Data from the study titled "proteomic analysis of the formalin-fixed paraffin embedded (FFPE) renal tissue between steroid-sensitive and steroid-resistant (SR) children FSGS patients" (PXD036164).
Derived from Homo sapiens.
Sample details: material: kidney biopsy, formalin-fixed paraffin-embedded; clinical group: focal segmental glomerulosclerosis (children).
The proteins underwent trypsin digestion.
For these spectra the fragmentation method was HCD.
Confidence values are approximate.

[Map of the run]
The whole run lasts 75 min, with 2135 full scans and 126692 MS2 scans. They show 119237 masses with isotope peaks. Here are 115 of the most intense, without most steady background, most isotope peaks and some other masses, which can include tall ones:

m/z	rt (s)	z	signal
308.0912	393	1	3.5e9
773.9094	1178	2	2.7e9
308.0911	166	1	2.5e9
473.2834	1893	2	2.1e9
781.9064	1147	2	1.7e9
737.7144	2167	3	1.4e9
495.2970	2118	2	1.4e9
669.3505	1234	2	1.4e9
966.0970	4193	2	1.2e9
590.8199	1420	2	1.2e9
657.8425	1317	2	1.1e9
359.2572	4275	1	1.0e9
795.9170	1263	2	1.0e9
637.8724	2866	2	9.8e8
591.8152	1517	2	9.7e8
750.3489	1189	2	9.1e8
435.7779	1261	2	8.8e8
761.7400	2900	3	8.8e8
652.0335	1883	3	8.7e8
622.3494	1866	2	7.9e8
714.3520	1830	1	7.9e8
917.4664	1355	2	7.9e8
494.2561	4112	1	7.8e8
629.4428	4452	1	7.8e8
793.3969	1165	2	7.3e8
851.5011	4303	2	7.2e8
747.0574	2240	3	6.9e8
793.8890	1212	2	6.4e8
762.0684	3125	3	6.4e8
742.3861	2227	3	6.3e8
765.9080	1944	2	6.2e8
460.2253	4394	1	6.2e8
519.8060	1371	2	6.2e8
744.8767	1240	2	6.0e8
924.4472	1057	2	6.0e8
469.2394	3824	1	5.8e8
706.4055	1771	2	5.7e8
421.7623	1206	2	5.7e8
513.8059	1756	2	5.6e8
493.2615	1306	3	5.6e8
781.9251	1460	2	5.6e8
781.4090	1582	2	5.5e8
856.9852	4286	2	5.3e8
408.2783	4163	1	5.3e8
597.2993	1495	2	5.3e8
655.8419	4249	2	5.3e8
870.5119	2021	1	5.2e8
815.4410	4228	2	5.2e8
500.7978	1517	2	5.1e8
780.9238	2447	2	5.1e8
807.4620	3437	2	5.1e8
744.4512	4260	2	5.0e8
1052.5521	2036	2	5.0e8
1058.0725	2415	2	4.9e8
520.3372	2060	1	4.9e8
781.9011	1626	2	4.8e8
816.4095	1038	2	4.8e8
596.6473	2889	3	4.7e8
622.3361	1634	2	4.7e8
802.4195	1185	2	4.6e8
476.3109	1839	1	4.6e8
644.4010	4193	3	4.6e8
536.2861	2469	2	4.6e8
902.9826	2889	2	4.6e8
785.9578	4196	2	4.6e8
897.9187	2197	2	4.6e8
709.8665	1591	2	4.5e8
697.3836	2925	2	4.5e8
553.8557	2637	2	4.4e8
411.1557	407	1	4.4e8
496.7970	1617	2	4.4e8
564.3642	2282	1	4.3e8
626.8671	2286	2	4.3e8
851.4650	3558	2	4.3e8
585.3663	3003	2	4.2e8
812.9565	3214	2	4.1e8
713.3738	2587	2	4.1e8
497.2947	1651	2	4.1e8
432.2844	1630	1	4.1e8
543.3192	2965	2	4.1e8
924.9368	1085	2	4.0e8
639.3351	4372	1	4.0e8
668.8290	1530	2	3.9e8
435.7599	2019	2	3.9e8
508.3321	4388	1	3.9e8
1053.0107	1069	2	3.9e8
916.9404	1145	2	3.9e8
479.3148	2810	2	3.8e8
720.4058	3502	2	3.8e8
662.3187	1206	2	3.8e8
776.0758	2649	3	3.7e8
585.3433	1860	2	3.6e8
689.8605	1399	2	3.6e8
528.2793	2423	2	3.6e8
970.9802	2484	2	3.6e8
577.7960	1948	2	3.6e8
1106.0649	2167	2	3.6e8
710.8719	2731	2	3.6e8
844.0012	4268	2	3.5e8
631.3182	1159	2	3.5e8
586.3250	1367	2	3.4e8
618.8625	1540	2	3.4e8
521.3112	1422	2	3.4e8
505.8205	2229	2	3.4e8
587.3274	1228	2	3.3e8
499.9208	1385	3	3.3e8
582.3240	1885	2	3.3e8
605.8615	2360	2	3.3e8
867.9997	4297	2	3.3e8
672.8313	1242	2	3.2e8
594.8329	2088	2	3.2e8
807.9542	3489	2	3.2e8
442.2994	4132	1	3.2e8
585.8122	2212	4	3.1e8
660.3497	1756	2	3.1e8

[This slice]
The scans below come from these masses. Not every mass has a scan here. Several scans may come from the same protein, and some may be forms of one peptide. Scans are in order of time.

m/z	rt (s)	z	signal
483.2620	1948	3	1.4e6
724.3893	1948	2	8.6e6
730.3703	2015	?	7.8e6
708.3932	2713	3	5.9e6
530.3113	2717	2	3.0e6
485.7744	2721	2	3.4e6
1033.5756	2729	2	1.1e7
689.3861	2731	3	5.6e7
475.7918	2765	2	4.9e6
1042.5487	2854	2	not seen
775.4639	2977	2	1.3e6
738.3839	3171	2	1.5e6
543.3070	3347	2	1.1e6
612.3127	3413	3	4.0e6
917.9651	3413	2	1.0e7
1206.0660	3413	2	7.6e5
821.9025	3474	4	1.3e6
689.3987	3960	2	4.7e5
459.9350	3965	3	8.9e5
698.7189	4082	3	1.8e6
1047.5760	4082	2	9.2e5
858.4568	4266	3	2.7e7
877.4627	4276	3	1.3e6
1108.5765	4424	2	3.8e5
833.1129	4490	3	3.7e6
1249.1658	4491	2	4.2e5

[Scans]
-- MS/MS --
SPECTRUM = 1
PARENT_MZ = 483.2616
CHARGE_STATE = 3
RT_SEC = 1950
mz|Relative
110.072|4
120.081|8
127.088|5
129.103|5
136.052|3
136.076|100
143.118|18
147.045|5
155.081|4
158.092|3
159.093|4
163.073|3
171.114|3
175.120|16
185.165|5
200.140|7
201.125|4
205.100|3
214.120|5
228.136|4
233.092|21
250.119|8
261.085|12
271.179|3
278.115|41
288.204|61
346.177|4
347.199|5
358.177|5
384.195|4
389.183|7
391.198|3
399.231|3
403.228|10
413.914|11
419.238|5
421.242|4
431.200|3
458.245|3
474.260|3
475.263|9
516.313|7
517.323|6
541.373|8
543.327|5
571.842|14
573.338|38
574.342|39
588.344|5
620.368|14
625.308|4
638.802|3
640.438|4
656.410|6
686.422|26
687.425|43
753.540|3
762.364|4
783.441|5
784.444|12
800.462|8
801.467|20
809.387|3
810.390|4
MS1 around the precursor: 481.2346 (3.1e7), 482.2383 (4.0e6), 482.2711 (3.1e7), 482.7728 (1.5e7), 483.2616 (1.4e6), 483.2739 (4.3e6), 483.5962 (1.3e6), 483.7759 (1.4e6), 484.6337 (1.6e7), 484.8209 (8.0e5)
Proposed peptide: TMLESAGGLIQTAR 0.90
From: Talin-1 (TLN1, Q9Y490)
Peak assignments: 158.092: y_1-NH3, 175.120: y_1, 205.100: a_2, 233.092: b_2, 346.177: b_3, 347.199: y_3, 399.231: y_8-H2O²⁺, 458.245: y_4-NH3, 475.263: y_4, 588.344: y_5
Probably mixed in: YNLGLDLR, 2+, precursor 482.27. Ions: 278.115: b_2, 391.198: b_3, 403.228: y_3, 516.313: y_4, 800.462: y_7

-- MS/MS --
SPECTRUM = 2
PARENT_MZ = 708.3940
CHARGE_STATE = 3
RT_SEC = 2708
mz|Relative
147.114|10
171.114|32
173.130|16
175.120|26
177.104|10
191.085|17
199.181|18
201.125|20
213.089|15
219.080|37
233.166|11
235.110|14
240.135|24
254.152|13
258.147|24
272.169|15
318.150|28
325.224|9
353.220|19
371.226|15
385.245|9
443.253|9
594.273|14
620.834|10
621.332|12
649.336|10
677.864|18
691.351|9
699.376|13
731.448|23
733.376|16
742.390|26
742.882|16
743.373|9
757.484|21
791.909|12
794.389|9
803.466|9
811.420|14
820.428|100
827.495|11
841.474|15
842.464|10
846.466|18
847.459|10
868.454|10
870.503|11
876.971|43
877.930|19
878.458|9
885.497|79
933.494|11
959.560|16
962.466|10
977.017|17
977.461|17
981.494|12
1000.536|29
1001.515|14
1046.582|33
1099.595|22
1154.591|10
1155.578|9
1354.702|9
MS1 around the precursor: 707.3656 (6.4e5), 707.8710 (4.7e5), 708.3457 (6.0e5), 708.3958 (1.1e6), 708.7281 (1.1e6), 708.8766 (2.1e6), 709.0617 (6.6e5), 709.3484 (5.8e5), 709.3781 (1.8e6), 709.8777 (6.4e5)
Proposed peptide: VASLIGVEGGH[Carbamidomethyl]SIDSSLGVLR 0.90
From: Dipeptidase 1 (DPEP1, P16444)
Peak assignments: 171.114: b_2, 173.130: int. SL-CO, 175.120: y_1, 201.125: int. SL, 240.135: b_3-H2O, 258.147: b_3, 353.220: b_4-H2O, 371.226: b_4, 385.245: int. ASLI, 620.834: y_11²⁺, 621.332: y_11²⁺ M+1, 649.336: y_12²⁺, 677.864: y_13²⁺, 731.448: y_7, 733.376: y_14-H2O²⁺, 742.390: y_14²⁺, 791.909: y_15²⁺, 811.420: y_16-H2O²⁺, 820.428: y_16²⁺, 846.466: y_8, 868.454: y_17-NH3²⁺, 876.971: y_17²⁺, 933.494: y_18²⁺, 959.560: y_9, 977.017: y_19²⁺, 1046.582: y_10, 1354.702: y_13

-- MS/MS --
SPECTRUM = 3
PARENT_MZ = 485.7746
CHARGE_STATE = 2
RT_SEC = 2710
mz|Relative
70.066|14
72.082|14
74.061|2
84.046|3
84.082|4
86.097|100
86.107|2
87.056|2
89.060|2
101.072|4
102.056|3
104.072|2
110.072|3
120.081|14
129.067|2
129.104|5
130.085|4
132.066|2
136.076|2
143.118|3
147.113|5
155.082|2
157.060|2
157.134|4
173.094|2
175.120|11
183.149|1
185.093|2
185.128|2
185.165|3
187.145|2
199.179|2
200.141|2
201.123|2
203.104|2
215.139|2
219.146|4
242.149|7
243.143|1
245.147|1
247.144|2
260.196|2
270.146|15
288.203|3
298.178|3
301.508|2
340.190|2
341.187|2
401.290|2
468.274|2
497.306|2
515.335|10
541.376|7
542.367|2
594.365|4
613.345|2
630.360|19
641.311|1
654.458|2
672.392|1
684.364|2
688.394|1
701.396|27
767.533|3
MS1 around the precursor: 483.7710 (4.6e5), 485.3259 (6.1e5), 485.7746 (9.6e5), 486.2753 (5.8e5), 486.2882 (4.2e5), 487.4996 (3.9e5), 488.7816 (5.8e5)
Proposed peptide: [Formyl]-GALADNLLR 0.85; alternatively another sequence or form 0.15
From: Dipeptidase 1 (DPEP1, P16444)
Peak assignments: 86.097: imm L/I, 87.056: imm N, 129.067: a_2, 157.060: b_2, 157.134: int. AL-CO, 175.120: y_1, 185.128: int. AL, 242.149: a_3, 270.146: b_3, 288.203: y_2, 341.187: b_4, 401.290: y_3, 515.335: y_4, 630.360: y_5, 684.364: y_6-NH3, 701.396: y_6

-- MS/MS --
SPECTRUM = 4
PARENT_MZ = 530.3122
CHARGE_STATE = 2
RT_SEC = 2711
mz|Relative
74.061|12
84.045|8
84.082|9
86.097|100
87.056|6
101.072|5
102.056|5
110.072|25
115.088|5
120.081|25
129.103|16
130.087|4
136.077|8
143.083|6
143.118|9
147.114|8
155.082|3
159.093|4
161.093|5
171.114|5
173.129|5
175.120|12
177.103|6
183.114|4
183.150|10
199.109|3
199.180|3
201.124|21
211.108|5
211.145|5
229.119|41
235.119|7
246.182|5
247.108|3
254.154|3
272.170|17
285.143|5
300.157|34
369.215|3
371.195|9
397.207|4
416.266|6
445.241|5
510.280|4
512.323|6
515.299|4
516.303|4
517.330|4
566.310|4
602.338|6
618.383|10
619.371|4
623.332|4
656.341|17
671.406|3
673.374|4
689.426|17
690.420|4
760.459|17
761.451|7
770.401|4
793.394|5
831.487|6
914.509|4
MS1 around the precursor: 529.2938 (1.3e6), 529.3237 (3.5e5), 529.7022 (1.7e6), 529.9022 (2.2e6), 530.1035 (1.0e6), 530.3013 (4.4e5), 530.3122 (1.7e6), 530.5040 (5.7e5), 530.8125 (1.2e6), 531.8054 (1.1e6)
Proposed peptide: [Formyl]-SIAAATSALVK 0.85; alternatively another sequence or form 0.15
From: Talin-1 (TLN1, Q9Y490) (or a close relative)
Peak assignments: 74.061: imm T, 84.082: imm K-NH3, 86.097: imm L/I, 115.088: int. AA-CO, 129.103: y_1-H2O, 130.087: y_1-NH3, 143.083: int. AA, 147.114: y_1, 201.124: a_2, 211.108: b_2-H2O, 229.119: b_2, 246.182: y_2, 300.157: b_3, 371.195: b_4, 517.330: y_5, 618.383: y_6, 671.406: y_7-H2O, 689.426: y_7, 760.459: y_8, 831.487: y_9

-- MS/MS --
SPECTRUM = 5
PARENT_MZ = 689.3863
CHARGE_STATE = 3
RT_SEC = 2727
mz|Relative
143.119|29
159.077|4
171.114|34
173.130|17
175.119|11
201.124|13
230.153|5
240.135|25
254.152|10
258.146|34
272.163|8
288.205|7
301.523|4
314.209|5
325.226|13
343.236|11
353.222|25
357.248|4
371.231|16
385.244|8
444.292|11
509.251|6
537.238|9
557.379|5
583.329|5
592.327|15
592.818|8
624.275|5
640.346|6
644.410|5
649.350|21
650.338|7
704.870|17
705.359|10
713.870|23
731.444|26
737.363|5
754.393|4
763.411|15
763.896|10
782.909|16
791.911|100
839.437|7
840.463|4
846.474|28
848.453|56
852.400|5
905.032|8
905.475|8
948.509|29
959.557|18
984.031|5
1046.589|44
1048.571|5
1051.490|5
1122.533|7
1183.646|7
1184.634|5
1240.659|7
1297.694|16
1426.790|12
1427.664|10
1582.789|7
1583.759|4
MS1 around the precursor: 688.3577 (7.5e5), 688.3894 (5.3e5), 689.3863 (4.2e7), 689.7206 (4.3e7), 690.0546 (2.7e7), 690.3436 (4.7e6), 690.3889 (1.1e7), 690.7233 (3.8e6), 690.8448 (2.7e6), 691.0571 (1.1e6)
Against scan 2, this peptide measures about 57.02 Da lighter. The peaks in common include that scan's b_2, b_3, b_4, y_1, y_7, y_8, y_9 and y_10. Shifted by that mass, divided by the ion's charge: scan 2's y_11²⁺ to 592.327, y_13 to 1297.694, y_13²⁺ to 649.350, y_14²⁺ to 713.870, y_15²⁺ to 763.411.
Proposed peptide: VASLIGVEGGHSIDSSLGVLR 0.99
From: Dipeptidase 1 (DPEP1, P16444)
Peak assignments: 143.119: a_2, 159.077: int. AS, 171.114: b_2, 173.130: int. SL-CO, 175.119: y_1, 201.124: int. SL, 230.153: a_3, 240.135: b_3-H2O, 254.152: int. ASL-H2O, 258.146: b_3, 272.163: int. ASL, 288.205: y_2, 314.209: int. SLI, 343.236: a_4, 353.222: b_4-H2O, 371.231: b_4, 385.244: int. ASLI, 444.292: y_4, 557.379: y_5, 583.329: y_11-H2O²⁺, 592.327: y_11²⁺, 640.346: y_13-H2O²⁺, 644.410: y_6, 649.350: y_13²⁺, 704.870: y_14-H2O²⁺, 705.359: y_14-NH3²⁺, 713.870: y_14²⁺, 731.444: y_7, 754.393: y_15-H2O²⁺, 763.411: y_15²⁺, 782.909: y_16-H2O²⁺, 791.911: y_16²⁺, 846.474: y_8, 848.453: y_17²⁺, 948.509: y_19²⁺, 959.557: y_9, 984.031: y_20²⁺, 1046.589: y_10, 1183.646: y_11, 1240.659: y_12, 1297.694: y_13

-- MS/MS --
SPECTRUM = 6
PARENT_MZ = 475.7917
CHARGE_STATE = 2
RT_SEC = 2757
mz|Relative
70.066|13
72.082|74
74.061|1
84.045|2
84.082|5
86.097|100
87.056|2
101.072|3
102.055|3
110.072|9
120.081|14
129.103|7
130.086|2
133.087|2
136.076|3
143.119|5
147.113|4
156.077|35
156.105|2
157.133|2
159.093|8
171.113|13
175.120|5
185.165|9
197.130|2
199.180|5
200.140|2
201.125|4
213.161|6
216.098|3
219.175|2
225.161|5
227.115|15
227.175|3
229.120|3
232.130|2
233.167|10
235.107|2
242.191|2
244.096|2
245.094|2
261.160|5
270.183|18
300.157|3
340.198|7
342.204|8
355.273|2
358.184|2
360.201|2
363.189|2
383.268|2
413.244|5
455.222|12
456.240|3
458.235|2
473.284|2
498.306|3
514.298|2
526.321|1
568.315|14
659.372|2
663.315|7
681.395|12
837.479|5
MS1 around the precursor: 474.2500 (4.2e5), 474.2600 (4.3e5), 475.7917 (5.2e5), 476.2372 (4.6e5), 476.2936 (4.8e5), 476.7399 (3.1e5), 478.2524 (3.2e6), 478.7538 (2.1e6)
Proposed peptide: LGVLIDLAH 0.99
From: Dipeptidase 1 (DPEP1, P16444)
Peak assignments: 72.082: imm V, 86.097: imm L/I, 110.072: imm H, 143.119: a_2, 156.077: y_1, 171.113: b_2, 185.165: int. VL-CO, 199.180: int. LI-CO, 201.125: int. ID-CO, 213.161: int. VL, 227.115: y_2, 227.175: int. LI, 229.120: int. ID, 270.183: b_3, 300.157: int. DLA, 340.198: y_3, 342.204: int. LID, 355.273: a_4, 383.268: b_4, 413.244: int. IDLA, 455.222: y_4, 568.315: y_5, 681.395: y_6, 837.479: y_8

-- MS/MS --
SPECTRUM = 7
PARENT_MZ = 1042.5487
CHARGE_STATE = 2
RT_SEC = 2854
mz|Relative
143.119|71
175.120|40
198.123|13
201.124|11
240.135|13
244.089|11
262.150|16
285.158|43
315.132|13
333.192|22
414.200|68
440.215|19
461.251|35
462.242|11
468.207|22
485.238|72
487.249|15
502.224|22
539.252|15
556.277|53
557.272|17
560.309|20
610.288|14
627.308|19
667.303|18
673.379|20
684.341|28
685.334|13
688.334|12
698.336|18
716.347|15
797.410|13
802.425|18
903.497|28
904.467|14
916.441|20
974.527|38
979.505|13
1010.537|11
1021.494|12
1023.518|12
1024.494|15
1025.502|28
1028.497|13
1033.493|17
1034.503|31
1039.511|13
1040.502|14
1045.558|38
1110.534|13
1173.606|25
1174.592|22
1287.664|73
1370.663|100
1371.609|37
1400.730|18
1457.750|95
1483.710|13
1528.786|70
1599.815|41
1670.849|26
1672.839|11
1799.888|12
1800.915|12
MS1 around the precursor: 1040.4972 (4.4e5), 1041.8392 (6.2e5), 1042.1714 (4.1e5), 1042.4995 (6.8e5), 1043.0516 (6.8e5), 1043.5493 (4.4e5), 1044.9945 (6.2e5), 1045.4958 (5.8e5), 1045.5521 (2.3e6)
Proposed peptide: [Carbamidomethyl]-LNEAAAGLNQAATELVQASR 0.50; alternatively another sequence or form 0.50
From: Talin-1 (TLN1, Q9Y490), if the peptide is right
Peak assignments: 143.119: a_1, 175.120: y_1, 262.150: y_2, 285.158: b_2, 333.192: y_3, 414.200: b_3, 461.251: y_4, 468.207: b_4-NH3, 485.238: b_4, 539.252: b_5-NH3, 556.277: b_5, 560.309: y_5, 610.288: b_6-NH3, 627.308: b_6, 667.303: b_7-NH3, 684.341: b_7, 797.410: b_8, 903.497: y_8, 974.527: y_9, 1021.494: b_10-H2O, 1039.511: b_10, 1045.558: y_10, 1110.534: b_11, 1173.606: y_11, 1287.664: y_12, 1400.730: y_13, 1457.750: y_14, 1528.786: y_15, 1599.815: y_16, 1670.849: y_17

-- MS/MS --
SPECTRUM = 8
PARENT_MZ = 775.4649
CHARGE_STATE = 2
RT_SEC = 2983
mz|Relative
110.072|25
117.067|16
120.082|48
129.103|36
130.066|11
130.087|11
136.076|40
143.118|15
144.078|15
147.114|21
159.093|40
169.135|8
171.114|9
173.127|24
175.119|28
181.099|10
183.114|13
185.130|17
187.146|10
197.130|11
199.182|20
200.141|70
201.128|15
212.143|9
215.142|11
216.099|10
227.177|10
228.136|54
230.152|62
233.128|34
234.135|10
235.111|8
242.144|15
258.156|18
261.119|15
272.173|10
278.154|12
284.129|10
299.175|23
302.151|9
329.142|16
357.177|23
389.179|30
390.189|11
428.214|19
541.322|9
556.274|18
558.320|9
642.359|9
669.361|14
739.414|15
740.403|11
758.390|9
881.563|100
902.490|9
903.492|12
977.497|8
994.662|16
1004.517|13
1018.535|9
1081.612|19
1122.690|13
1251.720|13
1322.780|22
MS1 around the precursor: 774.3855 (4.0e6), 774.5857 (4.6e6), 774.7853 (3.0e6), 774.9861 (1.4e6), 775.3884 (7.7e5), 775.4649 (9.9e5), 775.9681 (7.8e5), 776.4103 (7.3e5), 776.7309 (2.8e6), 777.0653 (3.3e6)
Proposed peptide: [Carbamidomethyl]-AVAEQIPLLVQGVR 0.35; alternatively another sequence or form 0.65
From: Talin-1 (TLN1, Q9Y490), if the peptide is right
Peak assignments: 175.119: y_1, 200.141: a_2, 228.136: b_2, 299.175: b_3, 428.214: b_4, 556.274: b_5, 669.361: b_6, 881.563: y_8, 1122.690: y_10, 1251.720: y_11, 1322.780: y_12

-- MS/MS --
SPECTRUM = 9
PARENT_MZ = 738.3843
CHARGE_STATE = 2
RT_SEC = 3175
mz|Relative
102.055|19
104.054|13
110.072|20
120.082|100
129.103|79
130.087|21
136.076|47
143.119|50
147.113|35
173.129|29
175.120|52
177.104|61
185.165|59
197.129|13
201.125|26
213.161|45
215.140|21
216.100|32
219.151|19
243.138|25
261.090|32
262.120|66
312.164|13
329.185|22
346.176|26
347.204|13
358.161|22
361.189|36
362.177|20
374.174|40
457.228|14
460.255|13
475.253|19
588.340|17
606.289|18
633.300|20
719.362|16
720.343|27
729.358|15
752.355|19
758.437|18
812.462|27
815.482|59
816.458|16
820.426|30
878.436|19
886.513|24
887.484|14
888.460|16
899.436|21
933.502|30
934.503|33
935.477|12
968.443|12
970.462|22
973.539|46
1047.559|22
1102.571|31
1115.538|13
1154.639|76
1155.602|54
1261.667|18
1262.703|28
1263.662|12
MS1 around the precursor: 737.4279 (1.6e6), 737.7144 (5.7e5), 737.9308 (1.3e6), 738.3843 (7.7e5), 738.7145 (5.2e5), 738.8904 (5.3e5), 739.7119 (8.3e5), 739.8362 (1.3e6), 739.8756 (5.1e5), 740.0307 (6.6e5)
Against scan 1, this peptide measures about 27.99 Da heavier. Recurring here: that scan's y_1, y_3, y_4 and y_5. Moved by the same mass: scan 1's b_2 to 261.090, b_3 to 374.174.
Proposed peptide: [Formyl]-TMLESAGGLIQTAR 0.85; alternatively another sequence or form 0.15
From: Talin-1 (TLN1, Q9Y490)
Peak assignments: 102.055: a_1, 104.054: imm M, 175.120: y_1, 216.100: int. SAG, 261.090: b_2, 346.176: a_3, 347.204: y_3, 374.174: b_3, 475.253: y_4, 588.340: y_5, 815.482: y_8, 886.513: y_9, 973.539: y_10, 1102.571: y_11

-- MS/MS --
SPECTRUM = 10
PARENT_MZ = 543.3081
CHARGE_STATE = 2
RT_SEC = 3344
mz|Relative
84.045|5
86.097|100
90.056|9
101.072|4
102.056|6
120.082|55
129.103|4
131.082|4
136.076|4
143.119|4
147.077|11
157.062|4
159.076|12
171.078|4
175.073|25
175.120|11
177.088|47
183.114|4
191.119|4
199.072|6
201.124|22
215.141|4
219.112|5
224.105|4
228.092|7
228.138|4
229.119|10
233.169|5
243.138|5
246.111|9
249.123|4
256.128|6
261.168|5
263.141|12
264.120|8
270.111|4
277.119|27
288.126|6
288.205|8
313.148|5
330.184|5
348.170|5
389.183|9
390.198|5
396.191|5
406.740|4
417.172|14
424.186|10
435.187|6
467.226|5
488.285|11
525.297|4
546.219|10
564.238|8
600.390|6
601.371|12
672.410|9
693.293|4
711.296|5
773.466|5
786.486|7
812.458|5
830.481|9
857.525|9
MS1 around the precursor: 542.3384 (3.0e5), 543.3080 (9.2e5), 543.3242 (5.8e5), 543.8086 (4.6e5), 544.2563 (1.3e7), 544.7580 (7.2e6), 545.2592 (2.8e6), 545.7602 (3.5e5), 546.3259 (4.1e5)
Proposed peptide: [Formyl]-NLGTALAELR 0.90
From: Talin-1 (TLN1, Q9Y490)
Peak assignments: 84.045: imm E-H2O, 86.097: imm L/I, 102.056: imm E, 175.120: y_1, 228.138: a_2, 256.128: b_2, 288.205: y_2, 313.148: b_3, 396.191: b_4-H2O, 406.740: y_8-H2O²⁺, 467.226: b_5-H2O, 488.285: y_4, 601.371: y_5, 672.410: y_6, 773.466: y_7, 812.458: y_8-H2O, 830.481: y_8

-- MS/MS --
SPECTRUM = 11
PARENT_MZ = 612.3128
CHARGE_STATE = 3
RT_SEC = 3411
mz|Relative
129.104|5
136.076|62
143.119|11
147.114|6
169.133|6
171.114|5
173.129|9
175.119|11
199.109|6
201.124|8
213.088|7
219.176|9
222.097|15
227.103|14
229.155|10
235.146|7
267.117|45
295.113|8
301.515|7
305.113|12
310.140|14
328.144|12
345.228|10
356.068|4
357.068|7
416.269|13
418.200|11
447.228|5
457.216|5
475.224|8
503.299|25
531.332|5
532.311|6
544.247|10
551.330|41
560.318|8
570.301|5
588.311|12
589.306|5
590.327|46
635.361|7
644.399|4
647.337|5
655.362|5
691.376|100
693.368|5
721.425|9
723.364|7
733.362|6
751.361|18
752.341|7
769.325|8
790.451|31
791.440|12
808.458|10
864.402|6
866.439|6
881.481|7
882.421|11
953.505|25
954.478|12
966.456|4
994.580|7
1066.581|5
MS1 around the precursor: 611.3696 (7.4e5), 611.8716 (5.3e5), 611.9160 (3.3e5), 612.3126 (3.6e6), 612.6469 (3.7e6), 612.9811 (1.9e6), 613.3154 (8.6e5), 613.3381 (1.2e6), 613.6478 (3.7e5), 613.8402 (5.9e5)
Proposed peptide: MYPETFLYVTSSAGIR 0.99
From: Dipeptidase 1 (DPEP1, P16444)
Peak assignments: 136.076: imm Y, 143.119: int. GI-CO, 171.114: int. GI, 173.129: int. VT-CO, 175.119: y_1, 199.109: int. PE-CO, 201.124: int. VT, 227.103: int. PE, 267.117: a_2, 295.113: b_2, 345.228: y_3, 416.269: y_4, 475.224: int. PETF, 503.299: y_5, 590.327: y_6, 691.376: y_7, 769.325: b_6, 790.451: y_8, 864.402: b_7-H2O, 882.421: b_7, 953.505: y_9, 1066.581: y_10

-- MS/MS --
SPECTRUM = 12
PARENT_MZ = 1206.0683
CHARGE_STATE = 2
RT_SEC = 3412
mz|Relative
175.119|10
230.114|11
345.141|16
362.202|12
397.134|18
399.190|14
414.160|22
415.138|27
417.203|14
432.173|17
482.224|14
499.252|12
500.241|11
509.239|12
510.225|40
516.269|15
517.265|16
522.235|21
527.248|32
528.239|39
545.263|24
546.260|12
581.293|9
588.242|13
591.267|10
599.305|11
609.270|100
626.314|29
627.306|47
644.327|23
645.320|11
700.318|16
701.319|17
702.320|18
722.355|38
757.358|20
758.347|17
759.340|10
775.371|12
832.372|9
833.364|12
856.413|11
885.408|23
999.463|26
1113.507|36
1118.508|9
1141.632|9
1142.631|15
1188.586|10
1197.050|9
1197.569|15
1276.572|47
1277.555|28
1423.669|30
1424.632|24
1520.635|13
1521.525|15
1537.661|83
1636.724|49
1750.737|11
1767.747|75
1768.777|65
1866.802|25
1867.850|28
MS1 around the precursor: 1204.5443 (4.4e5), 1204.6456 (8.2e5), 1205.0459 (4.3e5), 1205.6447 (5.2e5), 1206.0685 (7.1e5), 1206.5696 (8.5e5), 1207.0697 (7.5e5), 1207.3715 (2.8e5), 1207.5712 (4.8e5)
Proposed peptide: QTDSLVMVNFYNNYISC[Carbamidomethyl]TNK 0.99
From: Dipeptidase 1 (DPEP1, P16444)
Peak assignments: 230.114: b_2, 345.141: b_3, 362.202: y_3, 414.160: b_4-H2O, 415.138: b_4-NH3, 417.203: int. TDSL, 432.173: b_4, 517.265: a_5, 522.235: y_4, 527.248: b_5-H2O, 528.239: b_5-NH3, 545.263: b_5, 591.267: y_5-H2O, 609.270: y_5, 626.314: b_6-H2O, 627.306: b_6-NH3, 644.327: b_6, 722.355: y_6, 757.358: b_7-H2O, 758.347: b_7-NH3, 775.371: b_7, 856.413: b_8-H2O, 885.408: y_7, 999.463: y_8, 1113.507: y_9, 1118.508: b_10-NH3, 1197.050: precursor-H2O²⁺, 1276.572: y_10, 1520.635: y_12-NH3, 1537.661: y_12, 1636.724: y_13, 1750.737: y_14-NH3

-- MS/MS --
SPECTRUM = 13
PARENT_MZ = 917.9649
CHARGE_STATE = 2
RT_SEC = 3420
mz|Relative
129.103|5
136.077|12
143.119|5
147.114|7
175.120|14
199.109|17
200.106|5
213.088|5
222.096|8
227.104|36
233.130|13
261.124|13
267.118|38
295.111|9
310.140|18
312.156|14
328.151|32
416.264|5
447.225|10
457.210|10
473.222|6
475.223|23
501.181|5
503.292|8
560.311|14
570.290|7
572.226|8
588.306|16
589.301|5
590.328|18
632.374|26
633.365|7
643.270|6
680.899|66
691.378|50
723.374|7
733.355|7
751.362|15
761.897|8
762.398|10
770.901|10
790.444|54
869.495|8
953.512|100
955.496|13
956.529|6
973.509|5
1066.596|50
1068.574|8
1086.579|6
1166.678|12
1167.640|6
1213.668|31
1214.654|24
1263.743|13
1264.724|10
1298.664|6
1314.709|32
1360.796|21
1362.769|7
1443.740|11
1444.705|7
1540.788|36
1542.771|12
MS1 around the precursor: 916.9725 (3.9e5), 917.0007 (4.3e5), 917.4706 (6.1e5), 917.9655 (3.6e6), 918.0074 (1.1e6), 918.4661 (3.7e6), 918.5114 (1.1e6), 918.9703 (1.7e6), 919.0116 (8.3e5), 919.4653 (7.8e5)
Same neutral mass as scan 11, at another charge and at about the same time. The peaks in common include scan 11's y_1, y_4, y_5, y_6, y_7, y_8, y_9 and y_10.
Proposed peptide: MYPETFLYVTSSAGIR 0.99
From: Dipeptidase 1 (DPEP1, P16444)
Peak assignments: 136.077: imm Y, 175.120: y_1, 199.109: int. PE-CO, 227.104: int. PE, 233.130: int. YP-CO, 261.124: int. YP, 267.118: a_2, 295.111: b_2, 310.140: int. PET-H2O, 328.151: int. PET, 416.264: y_4, 503.292: y_5, 588.306: int. PETFL, 590.328: y_6, 691.378: y_7, 761.897: y_14-H2O²⁺, 762.398: y_14-NH3²⁺, 770.901: y_14²⁺, 790.444: y_8, 953.512: y_9, 1066.596: y_10, 1213.668: y_11, 1314.709: y_12, 1443.740: y_13, 1540.788: y_14
Probably mixed in: DVPYPPPLSPAIEAIQK, 2+, precursor 918.01. Ions: 147.114: y_1, 312.156: b_3, 475.223: b_4, 1166.678: y_11, 1263.743: y_12, 1360.796: y_13

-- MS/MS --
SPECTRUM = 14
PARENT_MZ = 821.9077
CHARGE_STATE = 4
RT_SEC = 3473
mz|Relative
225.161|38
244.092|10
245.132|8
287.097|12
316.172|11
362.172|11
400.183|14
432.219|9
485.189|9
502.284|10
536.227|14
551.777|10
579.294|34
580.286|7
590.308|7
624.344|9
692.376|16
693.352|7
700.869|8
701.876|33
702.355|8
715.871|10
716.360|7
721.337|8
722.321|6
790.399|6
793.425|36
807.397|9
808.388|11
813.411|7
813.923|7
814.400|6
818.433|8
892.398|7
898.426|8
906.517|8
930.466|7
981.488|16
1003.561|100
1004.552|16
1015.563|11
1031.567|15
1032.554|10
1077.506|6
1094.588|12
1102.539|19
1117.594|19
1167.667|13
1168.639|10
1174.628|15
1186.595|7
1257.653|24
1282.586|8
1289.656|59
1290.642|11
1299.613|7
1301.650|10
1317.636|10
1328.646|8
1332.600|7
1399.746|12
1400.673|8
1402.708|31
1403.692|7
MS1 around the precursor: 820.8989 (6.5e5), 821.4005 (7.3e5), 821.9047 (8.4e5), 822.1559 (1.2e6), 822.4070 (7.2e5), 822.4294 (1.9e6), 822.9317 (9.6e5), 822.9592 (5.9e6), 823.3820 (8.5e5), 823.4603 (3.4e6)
Proposed peptide: VFEAVEQASNLTQAPEEEPIPLDQLGGSC[Carbamidomethyl]R 0.60; alternatively another sequence or form 0.40
From: Dipeptidase 1 (DPEP1, P16444), if the peptide is right
Peak assignments: 536.227: y_5, 551.777: y_10²⁺, 892.398: y_8, 1102.539: y_10, 1289.656: b_12, 1400.673: b_13-NH3
Probably mixed in: MLAAYLYEVSQLKD, 2+, precursor 822.43. Ions: 245.132: b_2, 316.172: b_3, 818.433: y_7, 1094.588: y_9, 1257.653: y_10

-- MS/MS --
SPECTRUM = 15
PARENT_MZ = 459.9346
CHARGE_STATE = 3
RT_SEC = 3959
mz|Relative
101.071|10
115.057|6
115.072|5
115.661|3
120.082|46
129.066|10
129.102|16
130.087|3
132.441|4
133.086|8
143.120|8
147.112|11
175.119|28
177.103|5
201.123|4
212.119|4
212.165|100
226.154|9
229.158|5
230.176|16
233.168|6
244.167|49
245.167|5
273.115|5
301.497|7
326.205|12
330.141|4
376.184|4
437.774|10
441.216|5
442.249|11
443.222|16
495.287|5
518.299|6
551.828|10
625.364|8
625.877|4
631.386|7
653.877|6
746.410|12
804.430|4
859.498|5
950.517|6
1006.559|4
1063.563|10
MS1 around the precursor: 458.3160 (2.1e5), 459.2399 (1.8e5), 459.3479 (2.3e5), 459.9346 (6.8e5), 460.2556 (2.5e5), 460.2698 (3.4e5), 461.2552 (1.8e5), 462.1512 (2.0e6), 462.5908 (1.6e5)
Proposed peptide: AGFLDLK[Methyl]DFLPK 0.65; alternatively AGFLDLKD[Methyl]FLPK 0.20; alternatively another sequence or form 0.15
These differ only in where the modification sits.
From: Talin-1 (TLN1, Q9Y490)
Peak assignments for the leading candidate: 101.071: a_2, 120.082: imm F, 129.066: b_2, 129.102: y_1-H2O, 130.087: y_1-NH3, 147.112: y_1, 226.154: y_2-H2O, 244.167: y_2, 376.184: int. FLD, 437.774: y_7²⁺, 495.287: y_8²⁺, 518.299: int. LK[Methyl]DF, 551.828: y_9²⁺, 625.364: y_10²⁺, 653.877: y_11²⁺

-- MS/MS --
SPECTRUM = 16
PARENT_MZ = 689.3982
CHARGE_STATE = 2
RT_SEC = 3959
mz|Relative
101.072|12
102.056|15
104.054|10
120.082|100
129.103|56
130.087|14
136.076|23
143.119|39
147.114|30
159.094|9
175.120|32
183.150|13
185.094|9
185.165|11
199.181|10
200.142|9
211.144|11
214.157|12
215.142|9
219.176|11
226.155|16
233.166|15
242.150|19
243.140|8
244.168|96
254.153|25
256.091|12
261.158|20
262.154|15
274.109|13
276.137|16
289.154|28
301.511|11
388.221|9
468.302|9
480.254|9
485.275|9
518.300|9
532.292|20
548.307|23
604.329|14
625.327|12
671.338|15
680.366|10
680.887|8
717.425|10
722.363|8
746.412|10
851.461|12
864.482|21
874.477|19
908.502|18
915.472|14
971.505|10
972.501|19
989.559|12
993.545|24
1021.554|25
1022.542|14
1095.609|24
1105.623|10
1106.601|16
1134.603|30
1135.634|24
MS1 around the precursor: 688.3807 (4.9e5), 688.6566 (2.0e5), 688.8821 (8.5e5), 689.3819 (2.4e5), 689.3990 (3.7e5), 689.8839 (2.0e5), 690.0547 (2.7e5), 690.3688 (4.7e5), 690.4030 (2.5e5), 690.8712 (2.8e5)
Proposed peptide: AGFLDLK[Methyl]DFLPK 0.55; alternatively AGFLDLKD[Methyl]FLPK 0.15; alternatively AGFLD[Methyl]LKDFLPK 0.15
These differ only in where the modification sits.
From: Talin-1 (TLN1, Q9Y490)
Peak assignments for the leading candidate: 101.072: a_2, 120.082: imm F, 129.103: y_1-H2O, 130.087: y_1-NH3, 147.114: y_1, 226.155: y_2-H2O, 244.168: y_2, 276.137: b_3, 518.300: int. LK[Methyl]DF, 680.887: precursor-NH3²⁺, 874.477: b_8, 993.545: a_9, 1021.554: b_9

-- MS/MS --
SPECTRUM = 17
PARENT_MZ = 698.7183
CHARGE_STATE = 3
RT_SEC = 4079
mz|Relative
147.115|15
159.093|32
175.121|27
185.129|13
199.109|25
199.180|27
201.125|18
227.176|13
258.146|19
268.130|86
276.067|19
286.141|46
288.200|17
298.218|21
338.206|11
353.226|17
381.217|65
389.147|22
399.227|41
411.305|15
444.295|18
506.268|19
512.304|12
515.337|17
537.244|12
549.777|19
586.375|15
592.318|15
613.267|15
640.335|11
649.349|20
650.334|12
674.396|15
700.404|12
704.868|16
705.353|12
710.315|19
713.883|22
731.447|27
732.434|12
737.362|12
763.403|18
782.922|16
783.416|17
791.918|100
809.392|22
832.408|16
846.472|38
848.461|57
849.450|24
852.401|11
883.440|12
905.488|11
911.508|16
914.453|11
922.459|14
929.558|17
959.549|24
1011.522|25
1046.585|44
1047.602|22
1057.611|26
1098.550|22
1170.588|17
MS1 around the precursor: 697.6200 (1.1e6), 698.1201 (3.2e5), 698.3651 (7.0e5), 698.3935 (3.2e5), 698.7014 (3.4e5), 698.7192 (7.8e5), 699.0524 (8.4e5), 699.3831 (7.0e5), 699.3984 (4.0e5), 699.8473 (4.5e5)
Compared with scan 5, the neutral mass is about 28.00 Da heavier. Shared peaks include that scan's y_8, y_9, y_10, y_11²⁺, y_13²⁺, y_15²⁺, y_16²⁺ and y_17²⁺. Moved by the same mass: that scan's b_2 to 199.109, b_3 to 286.141, b_4 to 399.227.
Proposed peptide: [Formyl]-VASLIGVEGGHSIDSSLGVLR 0.90
From: Dipeptidase 1 (DPEP1, P16444)
Peak assignments: 175.121: y_1, 199.109: b_2, 199.180: int. LI-CO, 201.125: int. SL, 227.176: int. LI, 258.146: a_3, 268.130: b_3-H2O, 286.141: b_3, 288.200: y_2, 381.217: b_4-H2O, 399.227: b_4, 444.295: y_4, 512.304: b_5, 592.318: y_11²⁺, 640.335: y_13-H2O²⁺, 649.349: y_13²⁺, 704.868: y_14-H2O²⁺, 705.353: y_14-NH3²⁺, 731.447: y_7, 763.403: y_15²⁺, 782.922: y_16-H2O²⁺, 783.416: y_16-H2O²⁺ M+1, 791.918: y_16²⁺, 846.472: y_8, 848.461: y_17²⁺, 959.549: y_9, 1046.585: y_10

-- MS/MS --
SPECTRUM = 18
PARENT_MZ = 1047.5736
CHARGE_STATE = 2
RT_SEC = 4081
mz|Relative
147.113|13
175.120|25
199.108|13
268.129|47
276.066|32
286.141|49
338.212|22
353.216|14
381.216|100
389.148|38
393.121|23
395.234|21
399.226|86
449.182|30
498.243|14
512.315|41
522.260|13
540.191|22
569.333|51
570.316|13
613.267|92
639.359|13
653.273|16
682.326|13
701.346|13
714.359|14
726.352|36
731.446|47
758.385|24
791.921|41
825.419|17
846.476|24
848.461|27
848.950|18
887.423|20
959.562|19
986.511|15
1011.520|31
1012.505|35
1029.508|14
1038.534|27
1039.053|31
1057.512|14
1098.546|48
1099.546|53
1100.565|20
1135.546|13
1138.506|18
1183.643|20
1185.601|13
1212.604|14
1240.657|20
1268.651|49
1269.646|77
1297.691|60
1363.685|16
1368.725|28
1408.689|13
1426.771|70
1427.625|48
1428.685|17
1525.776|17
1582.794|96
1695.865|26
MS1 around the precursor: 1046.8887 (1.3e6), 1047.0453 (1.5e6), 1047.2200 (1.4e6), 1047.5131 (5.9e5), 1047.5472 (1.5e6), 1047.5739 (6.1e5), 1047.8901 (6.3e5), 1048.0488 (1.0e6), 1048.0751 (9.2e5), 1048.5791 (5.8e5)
The same neutral mass as scan 17, in a different charge state and at about the same time. Shared peaks include scan 17's b_4, b_5, y_1, y_7, y_8, y_9, y_16²⁺ and y_17²⁺.
Proposed peptide: [Formyl]-VASLIGVEGGHSIDSSLGVLR 0.90
From: Dipeptidase 1 (DPEP1, P16444)
Peak assignments: 175.120: y_1, 199.108: b_2, 268.129: b_3-H2O, 286.141: b_3, 381.216: b_4-H2O, 399.226: b_4, 512.315: b_5, 569.333: b_6, 731.446: y_7, 791.921: y_16²⁺, 846.476: y_8, 848.461: y_17²⁺, 959.562: y_9, 1039.053: precursor-NH3²⁺, 1183.643: y_11, 1240.657: y_12, 1297.691: y_13, 1363.685: b_14, 1525.776: y_15, 1582.794: y_16

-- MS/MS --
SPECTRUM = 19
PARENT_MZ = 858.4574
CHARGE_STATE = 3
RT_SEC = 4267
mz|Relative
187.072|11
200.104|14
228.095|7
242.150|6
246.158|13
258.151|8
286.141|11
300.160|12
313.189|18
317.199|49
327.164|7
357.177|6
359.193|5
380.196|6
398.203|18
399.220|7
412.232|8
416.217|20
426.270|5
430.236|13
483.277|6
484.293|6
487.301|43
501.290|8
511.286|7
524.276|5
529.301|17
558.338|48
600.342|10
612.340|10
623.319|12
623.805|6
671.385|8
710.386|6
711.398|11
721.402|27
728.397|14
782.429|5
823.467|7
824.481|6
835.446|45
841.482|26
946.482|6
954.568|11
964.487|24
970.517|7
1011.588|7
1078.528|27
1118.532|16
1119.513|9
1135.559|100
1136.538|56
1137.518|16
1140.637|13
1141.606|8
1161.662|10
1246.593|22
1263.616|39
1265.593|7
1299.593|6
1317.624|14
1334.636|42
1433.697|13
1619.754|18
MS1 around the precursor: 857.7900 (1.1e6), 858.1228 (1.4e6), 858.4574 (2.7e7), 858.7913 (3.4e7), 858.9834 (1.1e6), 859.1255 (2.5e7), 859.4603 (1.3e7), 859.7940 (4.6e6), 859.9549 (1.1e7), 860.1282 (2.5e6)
Proposed peptide: AVSSAIAQLLGEVAQGNENYAGIAAR 0.99
From: Talin-1 (TLN1, Q9Y490)
Peak assignments: 187.072: int. GE, 200.104: int. AQ, 242.150: int. QL, 246.158: y_2, 286.141: int. GEV, 313.189: int. IAQ, 317.199: y_3, 327.164: b_4-H2O, 357.177: int. GEVA, 359.193: int. SSAI, 398.203: b_5-H2O, 416.217: b_5, 487.301: y_5, 511.286: b_6-H2O, 529.301: b_6, 558.338: y_6, 600.342: b_7, 623.805: y_12-NH3²⁺, 710.386: b_8-H2O, 721.402: y_7, 728.397: b_8, 823.467: b_9-H2O, 835.446: y_8, 841.482: b_9, 946.482: y_9-H2O, 954.568: b_10, 964.487: y_9, 1011.588: b_11, 1078.528: y_10, 1118.532: y_11-NH3, 1135.559: y_11, 1140.637: b_12, 1246.593: y_12-NH3, 1263.616: y_12, 1317.624: y_13-NH3, 1334.636: y_13

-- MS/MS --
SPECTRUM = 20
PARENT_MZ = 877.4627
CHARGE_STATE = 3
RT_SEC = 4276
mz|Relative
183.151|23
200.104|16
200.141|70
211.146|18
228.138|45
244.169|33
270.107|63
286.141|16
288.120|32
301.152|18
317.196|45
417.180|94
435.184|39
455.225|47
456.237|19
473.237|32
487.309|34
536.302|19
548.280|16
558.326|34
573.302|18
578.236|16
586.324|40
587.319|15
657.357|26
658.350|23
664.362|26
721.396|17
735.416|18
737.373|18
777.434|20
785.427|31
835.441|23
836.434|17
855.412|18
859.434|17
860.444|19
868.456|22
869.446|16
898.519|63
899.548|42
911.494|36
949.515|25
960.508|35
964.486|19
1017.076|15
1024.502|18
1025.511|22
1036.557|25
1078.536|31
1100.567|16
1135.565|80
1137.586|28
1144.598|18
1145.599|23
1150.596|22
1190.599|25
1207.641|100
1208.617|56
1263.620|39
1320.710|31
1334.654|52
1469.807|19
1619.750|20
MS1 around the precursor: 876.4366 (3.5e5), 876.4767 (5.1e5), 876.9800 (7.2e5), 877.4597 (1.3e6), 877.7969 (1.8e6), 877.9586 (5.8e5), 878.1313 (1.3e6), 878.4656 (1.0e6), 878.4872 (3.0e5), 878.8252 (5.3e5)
Relative to scan 19, the neutral mass is about 57.02 Da heavier. The peaks in common include that scan's y_6, y_7, y_8, y_9, y_10, y_11, y_12 and y_13. Moved by the same mass: scan 19's b_5 to 473.237, b_6 to 586.324, b_7 to 657.357, b_8 to 785.427.
Proposed peptide: [Carbamidomethyl]-AVSSAIAQLLGEVAQGNENYAGIAAR 0.70; alternatively another sequence or form 0.30
From: Talin-1 (TLN1, Q9Y490), if the peptide is right
Peak assignments: 200.141: a_2, 228.138: b_2, 286.141: int. GEV, 317.196: y_3, 455.225: b_5-H2O, 473.237: b_5, 487.309: y_5, 558.326: y_6, 586.324: b_6, 657.357: b_7, 721.396: y_7, 785.427: b_8, 835.441: y_8, 898.519: b_9, 964.486: y_9, 1078.536: y_10, 1135.565: y_11, 1263.620: y_12, 1334.654: y_13, 1619.750: y_16

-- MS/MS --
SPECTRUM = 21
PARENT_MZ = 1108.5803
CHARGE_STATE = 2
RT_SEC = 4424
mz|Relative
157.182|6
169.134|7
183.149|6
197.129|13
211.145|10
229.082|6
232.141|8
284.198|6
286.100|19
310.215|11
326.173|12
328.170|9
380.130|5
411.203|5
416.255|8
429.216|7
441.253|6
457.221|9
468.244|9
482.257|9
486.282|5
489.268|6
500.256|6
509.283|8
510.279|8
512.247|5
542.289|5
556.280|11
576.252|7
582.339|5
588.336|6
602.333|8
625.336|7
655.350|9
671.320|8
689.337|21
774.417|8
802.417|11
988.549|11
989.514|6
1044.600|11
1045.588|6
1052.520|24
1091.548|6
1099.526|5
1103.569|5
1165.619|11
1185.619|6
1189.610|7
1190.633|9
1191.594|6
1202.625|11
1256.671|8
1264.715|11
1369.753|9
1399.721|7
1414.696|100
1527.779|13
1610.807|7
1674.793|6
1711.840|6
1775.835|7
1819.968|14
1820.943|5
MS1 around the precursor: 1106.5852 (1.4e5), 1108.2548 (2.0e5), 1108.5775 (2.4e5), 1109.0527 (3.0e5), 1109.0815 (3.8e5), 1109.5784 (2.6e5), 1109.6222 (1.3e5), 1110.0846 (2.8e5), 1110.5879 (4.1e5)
Proposed peptide: LPVMTM[Oxidation]IPDVDC[Carbamidomethyl]LLWAIGR 0.95
From: Glutathione reductase, mitochondrial (GSR, P00390)
Peak assignments: 183.149: a_2, 211.145: b_2, 232.141: y_2, 310.215: b_3, 326.173: int. IPD, 328.170: int. PVM, 380.130: int. MTM[Oxidation], 416.255: y_4, 429.216: int. PVMT, 441.253: b_4, 576.252: int. PVMTM[Oxidation], 602.333: y_5, 625.336: b_6-CH4SO, 671.320: b_6-H2O, 689.337: b_6, 802.417: b_7, 988.549: y_8, 1103.569: y_9, 1185.619: y_10-NH3, 1202.625: y_10, 1414.696: y_12, 1527.779: y_13

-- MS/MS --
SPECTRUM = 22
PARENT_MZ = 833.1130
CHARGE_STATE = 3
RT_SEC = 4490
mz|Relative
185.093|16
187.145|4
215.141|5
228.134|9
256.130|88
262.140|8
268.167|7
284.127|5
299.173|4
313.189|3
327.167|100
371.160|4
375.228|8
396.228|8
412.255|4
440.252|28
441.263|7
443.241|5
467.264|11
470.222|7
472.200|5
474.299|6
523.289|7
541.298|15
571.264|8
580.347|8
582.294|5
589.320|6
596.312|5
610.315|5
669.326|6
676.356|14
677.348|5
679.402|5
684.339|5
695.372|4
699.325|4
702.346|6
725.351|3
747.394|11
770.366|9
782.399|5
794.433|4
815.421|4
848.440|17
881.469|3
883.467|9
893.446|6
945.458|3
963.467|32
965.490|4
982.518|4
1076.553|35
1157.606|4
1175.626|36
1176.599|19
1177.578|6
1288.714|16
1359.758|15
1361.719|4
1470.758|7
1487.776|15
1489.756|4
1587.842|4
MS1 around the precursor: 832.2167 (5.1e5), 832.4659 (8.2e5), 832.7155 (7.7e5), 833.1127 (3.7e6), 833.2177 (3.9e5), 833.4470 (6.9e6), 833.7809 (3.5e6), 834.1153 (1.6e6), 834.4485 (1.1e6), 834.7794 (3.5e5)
Proposed peptide: [Formyl]-GVAALTSDPAVQAIVLDTASDVLDK 0.90
From: Talin-1 (TLN1, Q9Y490)
Peak assignments: 185.093: b_2, 187.145: int. LT-CO, 215.141: int. LT, 228.134: a_3, 256.130: b_3, 262.140: y_2, 268.167: int. PAV, 284.127: int. DPA, 299.173: a_4, 313.189: int. QAI, 327.167: b_4, 371.160: int. SDPA, 375.228: y_3, 396.228: int. PAVQ, 412.255: a_5, 440.252: b_5, 467.264: int. PAVQA, 474.299: y_4, 523.289: b_6-H2O, 541.298: b_6, 580.347: int. PAVQAI, 589.320: y_5, 610.315: b_7-H2O, 676.356: y_6, 725.351: b_8-H2O, 747.394: y_7, 848.440: y_8, 893.446: b_10-H2O, 945.458: y_9-H2O, 963.467: y_9, 1076.553: y_10, 1157.606: y_11-H2O, 1175.626: y_11, 1288.714: y_12, 1359.758: y_13, 1470.758: y_14-NH3, 1487.776: y_14

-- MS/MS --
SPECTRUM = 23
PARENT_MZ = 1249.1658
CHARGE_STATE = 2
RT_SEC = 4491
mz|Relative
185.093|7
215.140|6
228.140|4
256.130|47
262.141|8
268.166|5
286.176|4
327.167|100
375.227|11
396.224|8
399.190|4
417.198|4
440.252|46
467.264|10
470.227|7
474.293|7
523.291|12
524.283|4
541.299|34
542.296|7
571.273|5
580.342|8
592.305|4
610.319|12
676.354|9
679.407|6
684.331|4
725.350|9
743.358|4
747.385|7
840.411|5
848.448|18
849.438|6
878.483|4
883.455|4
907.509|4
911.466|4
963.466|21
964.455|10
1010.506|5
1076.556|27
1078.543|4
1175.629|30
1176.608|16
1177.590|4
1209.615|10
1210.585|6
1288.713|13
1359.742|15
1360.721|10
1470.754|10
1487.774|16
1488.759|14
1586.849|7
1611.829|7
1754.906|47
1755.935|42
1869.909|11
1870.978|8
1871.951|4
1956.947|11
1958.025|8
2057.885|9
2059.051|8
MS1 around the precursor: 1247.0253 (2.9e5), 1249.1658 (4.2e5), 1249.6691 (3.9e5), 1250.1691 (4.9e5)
Same neutral mass as scan 22, at another charge and at about the same time. Shared peaks include scan 22's y_6, y_7, y_8, y_9, y_10, y_11, y_12 and y_13.
Proposed peptide: [Formyl]-GVAALTSDPAVQAIVLDTASDVLDK 0.90
From: Talin-1 (TLN1, Q9Y490)
Peak assignments: 185.093: b_2, 215.140: int. LT, 256.130: b_3, 262.141: y_2, 268.166: int. PAV, 286.176: int. ALT, 327.167: b_4, 375.227: y_3, 396.224: int. PAVQ, 417.198: int. LTSD, 440.252: b_5, 467.264: int. PAVQA, 474.293: y_4, 523.291: b_6-H2O, 541.299: b_6, 610.319: b_7-H2O, 676.354: y_6, 725.350: b_8-H2O, 743.358: b_8, 747.385: y_7, 840.411: b_9, 848.448: y_8, 963.466: y_9, 1010.506: b_11, 1076.556: y_10, 1175.629: y_11, 1209.615: b_13, 1288.713: y_12, 1359.742: y_13

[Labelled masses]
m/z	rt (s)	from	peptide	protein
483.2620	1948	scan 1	TMLESAGGLIQTAR	TLN1
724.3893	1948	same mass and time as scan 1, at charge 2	TMLESAGGLIQTAR	TLN1
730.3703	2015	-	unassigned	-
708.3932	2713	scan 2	VASLIGVEGGH[Carbamidomethyl]SIDSSLGVLR	DPEP1
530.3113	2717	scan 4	[Formyl]-SIAAATSALVK	TLN1 (or a close relative)
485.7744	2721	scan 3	[Formyl]-GALADNLLR	DPEP1
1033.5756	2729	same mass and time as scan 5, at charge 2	VASLIGVEGGHSIDSSLGVLR	DPEP1
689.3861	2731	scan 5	VASLIGVEGGHSIDSSLGVLR	DPEP1
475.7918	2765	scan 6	LGVLIDLAH	DPEP1
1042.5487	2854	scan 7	[Carbamidomethyl]-LNEAAAGLNQAATELVQASR (uncertain)	TLN1, if the peptide is right
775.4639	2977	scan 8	[Carbamidomethyl]-AVAEQIPLLVQGVR (only a guess)	TLN1, if the peptide is right
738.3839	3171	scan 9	[Formyl]-TMLESAGGLIQTAR	TLN1
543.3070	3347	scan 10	[Formyl]-NLGTALAELR	TLN1
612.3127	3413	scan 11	MYPETFLYVTSSAGIR	DPEP1
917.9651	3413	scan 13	MYPETFLYVTSSAGIR	DPEP1
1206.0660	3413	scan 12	QTDSLVMVNFYNNYISC[Carbamidomethyl]TNK	DPEP1
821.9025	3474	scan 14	VFEAVEQASNLTQAPEEEPIPLDQLGGSC[Carbamidomethyl]R (uncertain)	DPEP1, if the peptide is right
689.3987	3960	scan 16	AGFLDLK[Methyl]DFLPK (site uncertain)	TLN1
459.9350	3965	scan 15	AGFLDLK[Methyl]DFLPK (site uncertain)	TLN1
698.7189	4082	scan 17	[Formyl]-VASLIGVEGGHSIDSSLGVLR	DPEP1
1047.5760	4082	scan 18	[Formyl]-VASLIGVEGGHSIDSSLGVLR	DPEP1
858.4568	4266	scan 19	AVSSAIAQLLGEVAQGNENYAGIAAR	TLN1
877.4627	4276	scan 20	[Carbamidomethyl]-AVSSAIAQLLGEVAQGNENYAGIAAR (uncertain)	TLN1, if the peptide is right
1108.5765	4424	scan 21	LPVMTM[Oxidation]IPDVDC[Carbamidomethyl]LLWAIGR	GSR
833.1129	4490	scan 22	[Formyl]-GVAALTSDPAVQAIVLDTASDVLDK	TLN1
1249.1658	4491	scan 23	[Formyl]-GVAALTSDPAVQAIVLDTASDVLDK	TLN1

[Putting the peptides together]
- Scans 1, 4, 9, 10, 15, 16, 19, 22 and 23: 6 peptides of Talin-1 (TLN1, Q9Y490). These scans cover residues 257-268, 1026-1035, 1097-1122, 1137-1161, 1605-1618 and 2351-2361 of its 2541 residues. 1 of the peptides could also come from a close relative. Scans 7, 8 and 20 may belong here too.
- Scans 2, 3, 5, 6, 11, 12, 13, 17 and 18: 5 peptides of Dipeptidase 1 (DPEP1, P16444). These scans cover residues 111-126, 134-154, 206-214, 258-277 and 340-348 of its 411 residues. Scan 14 may belong here too.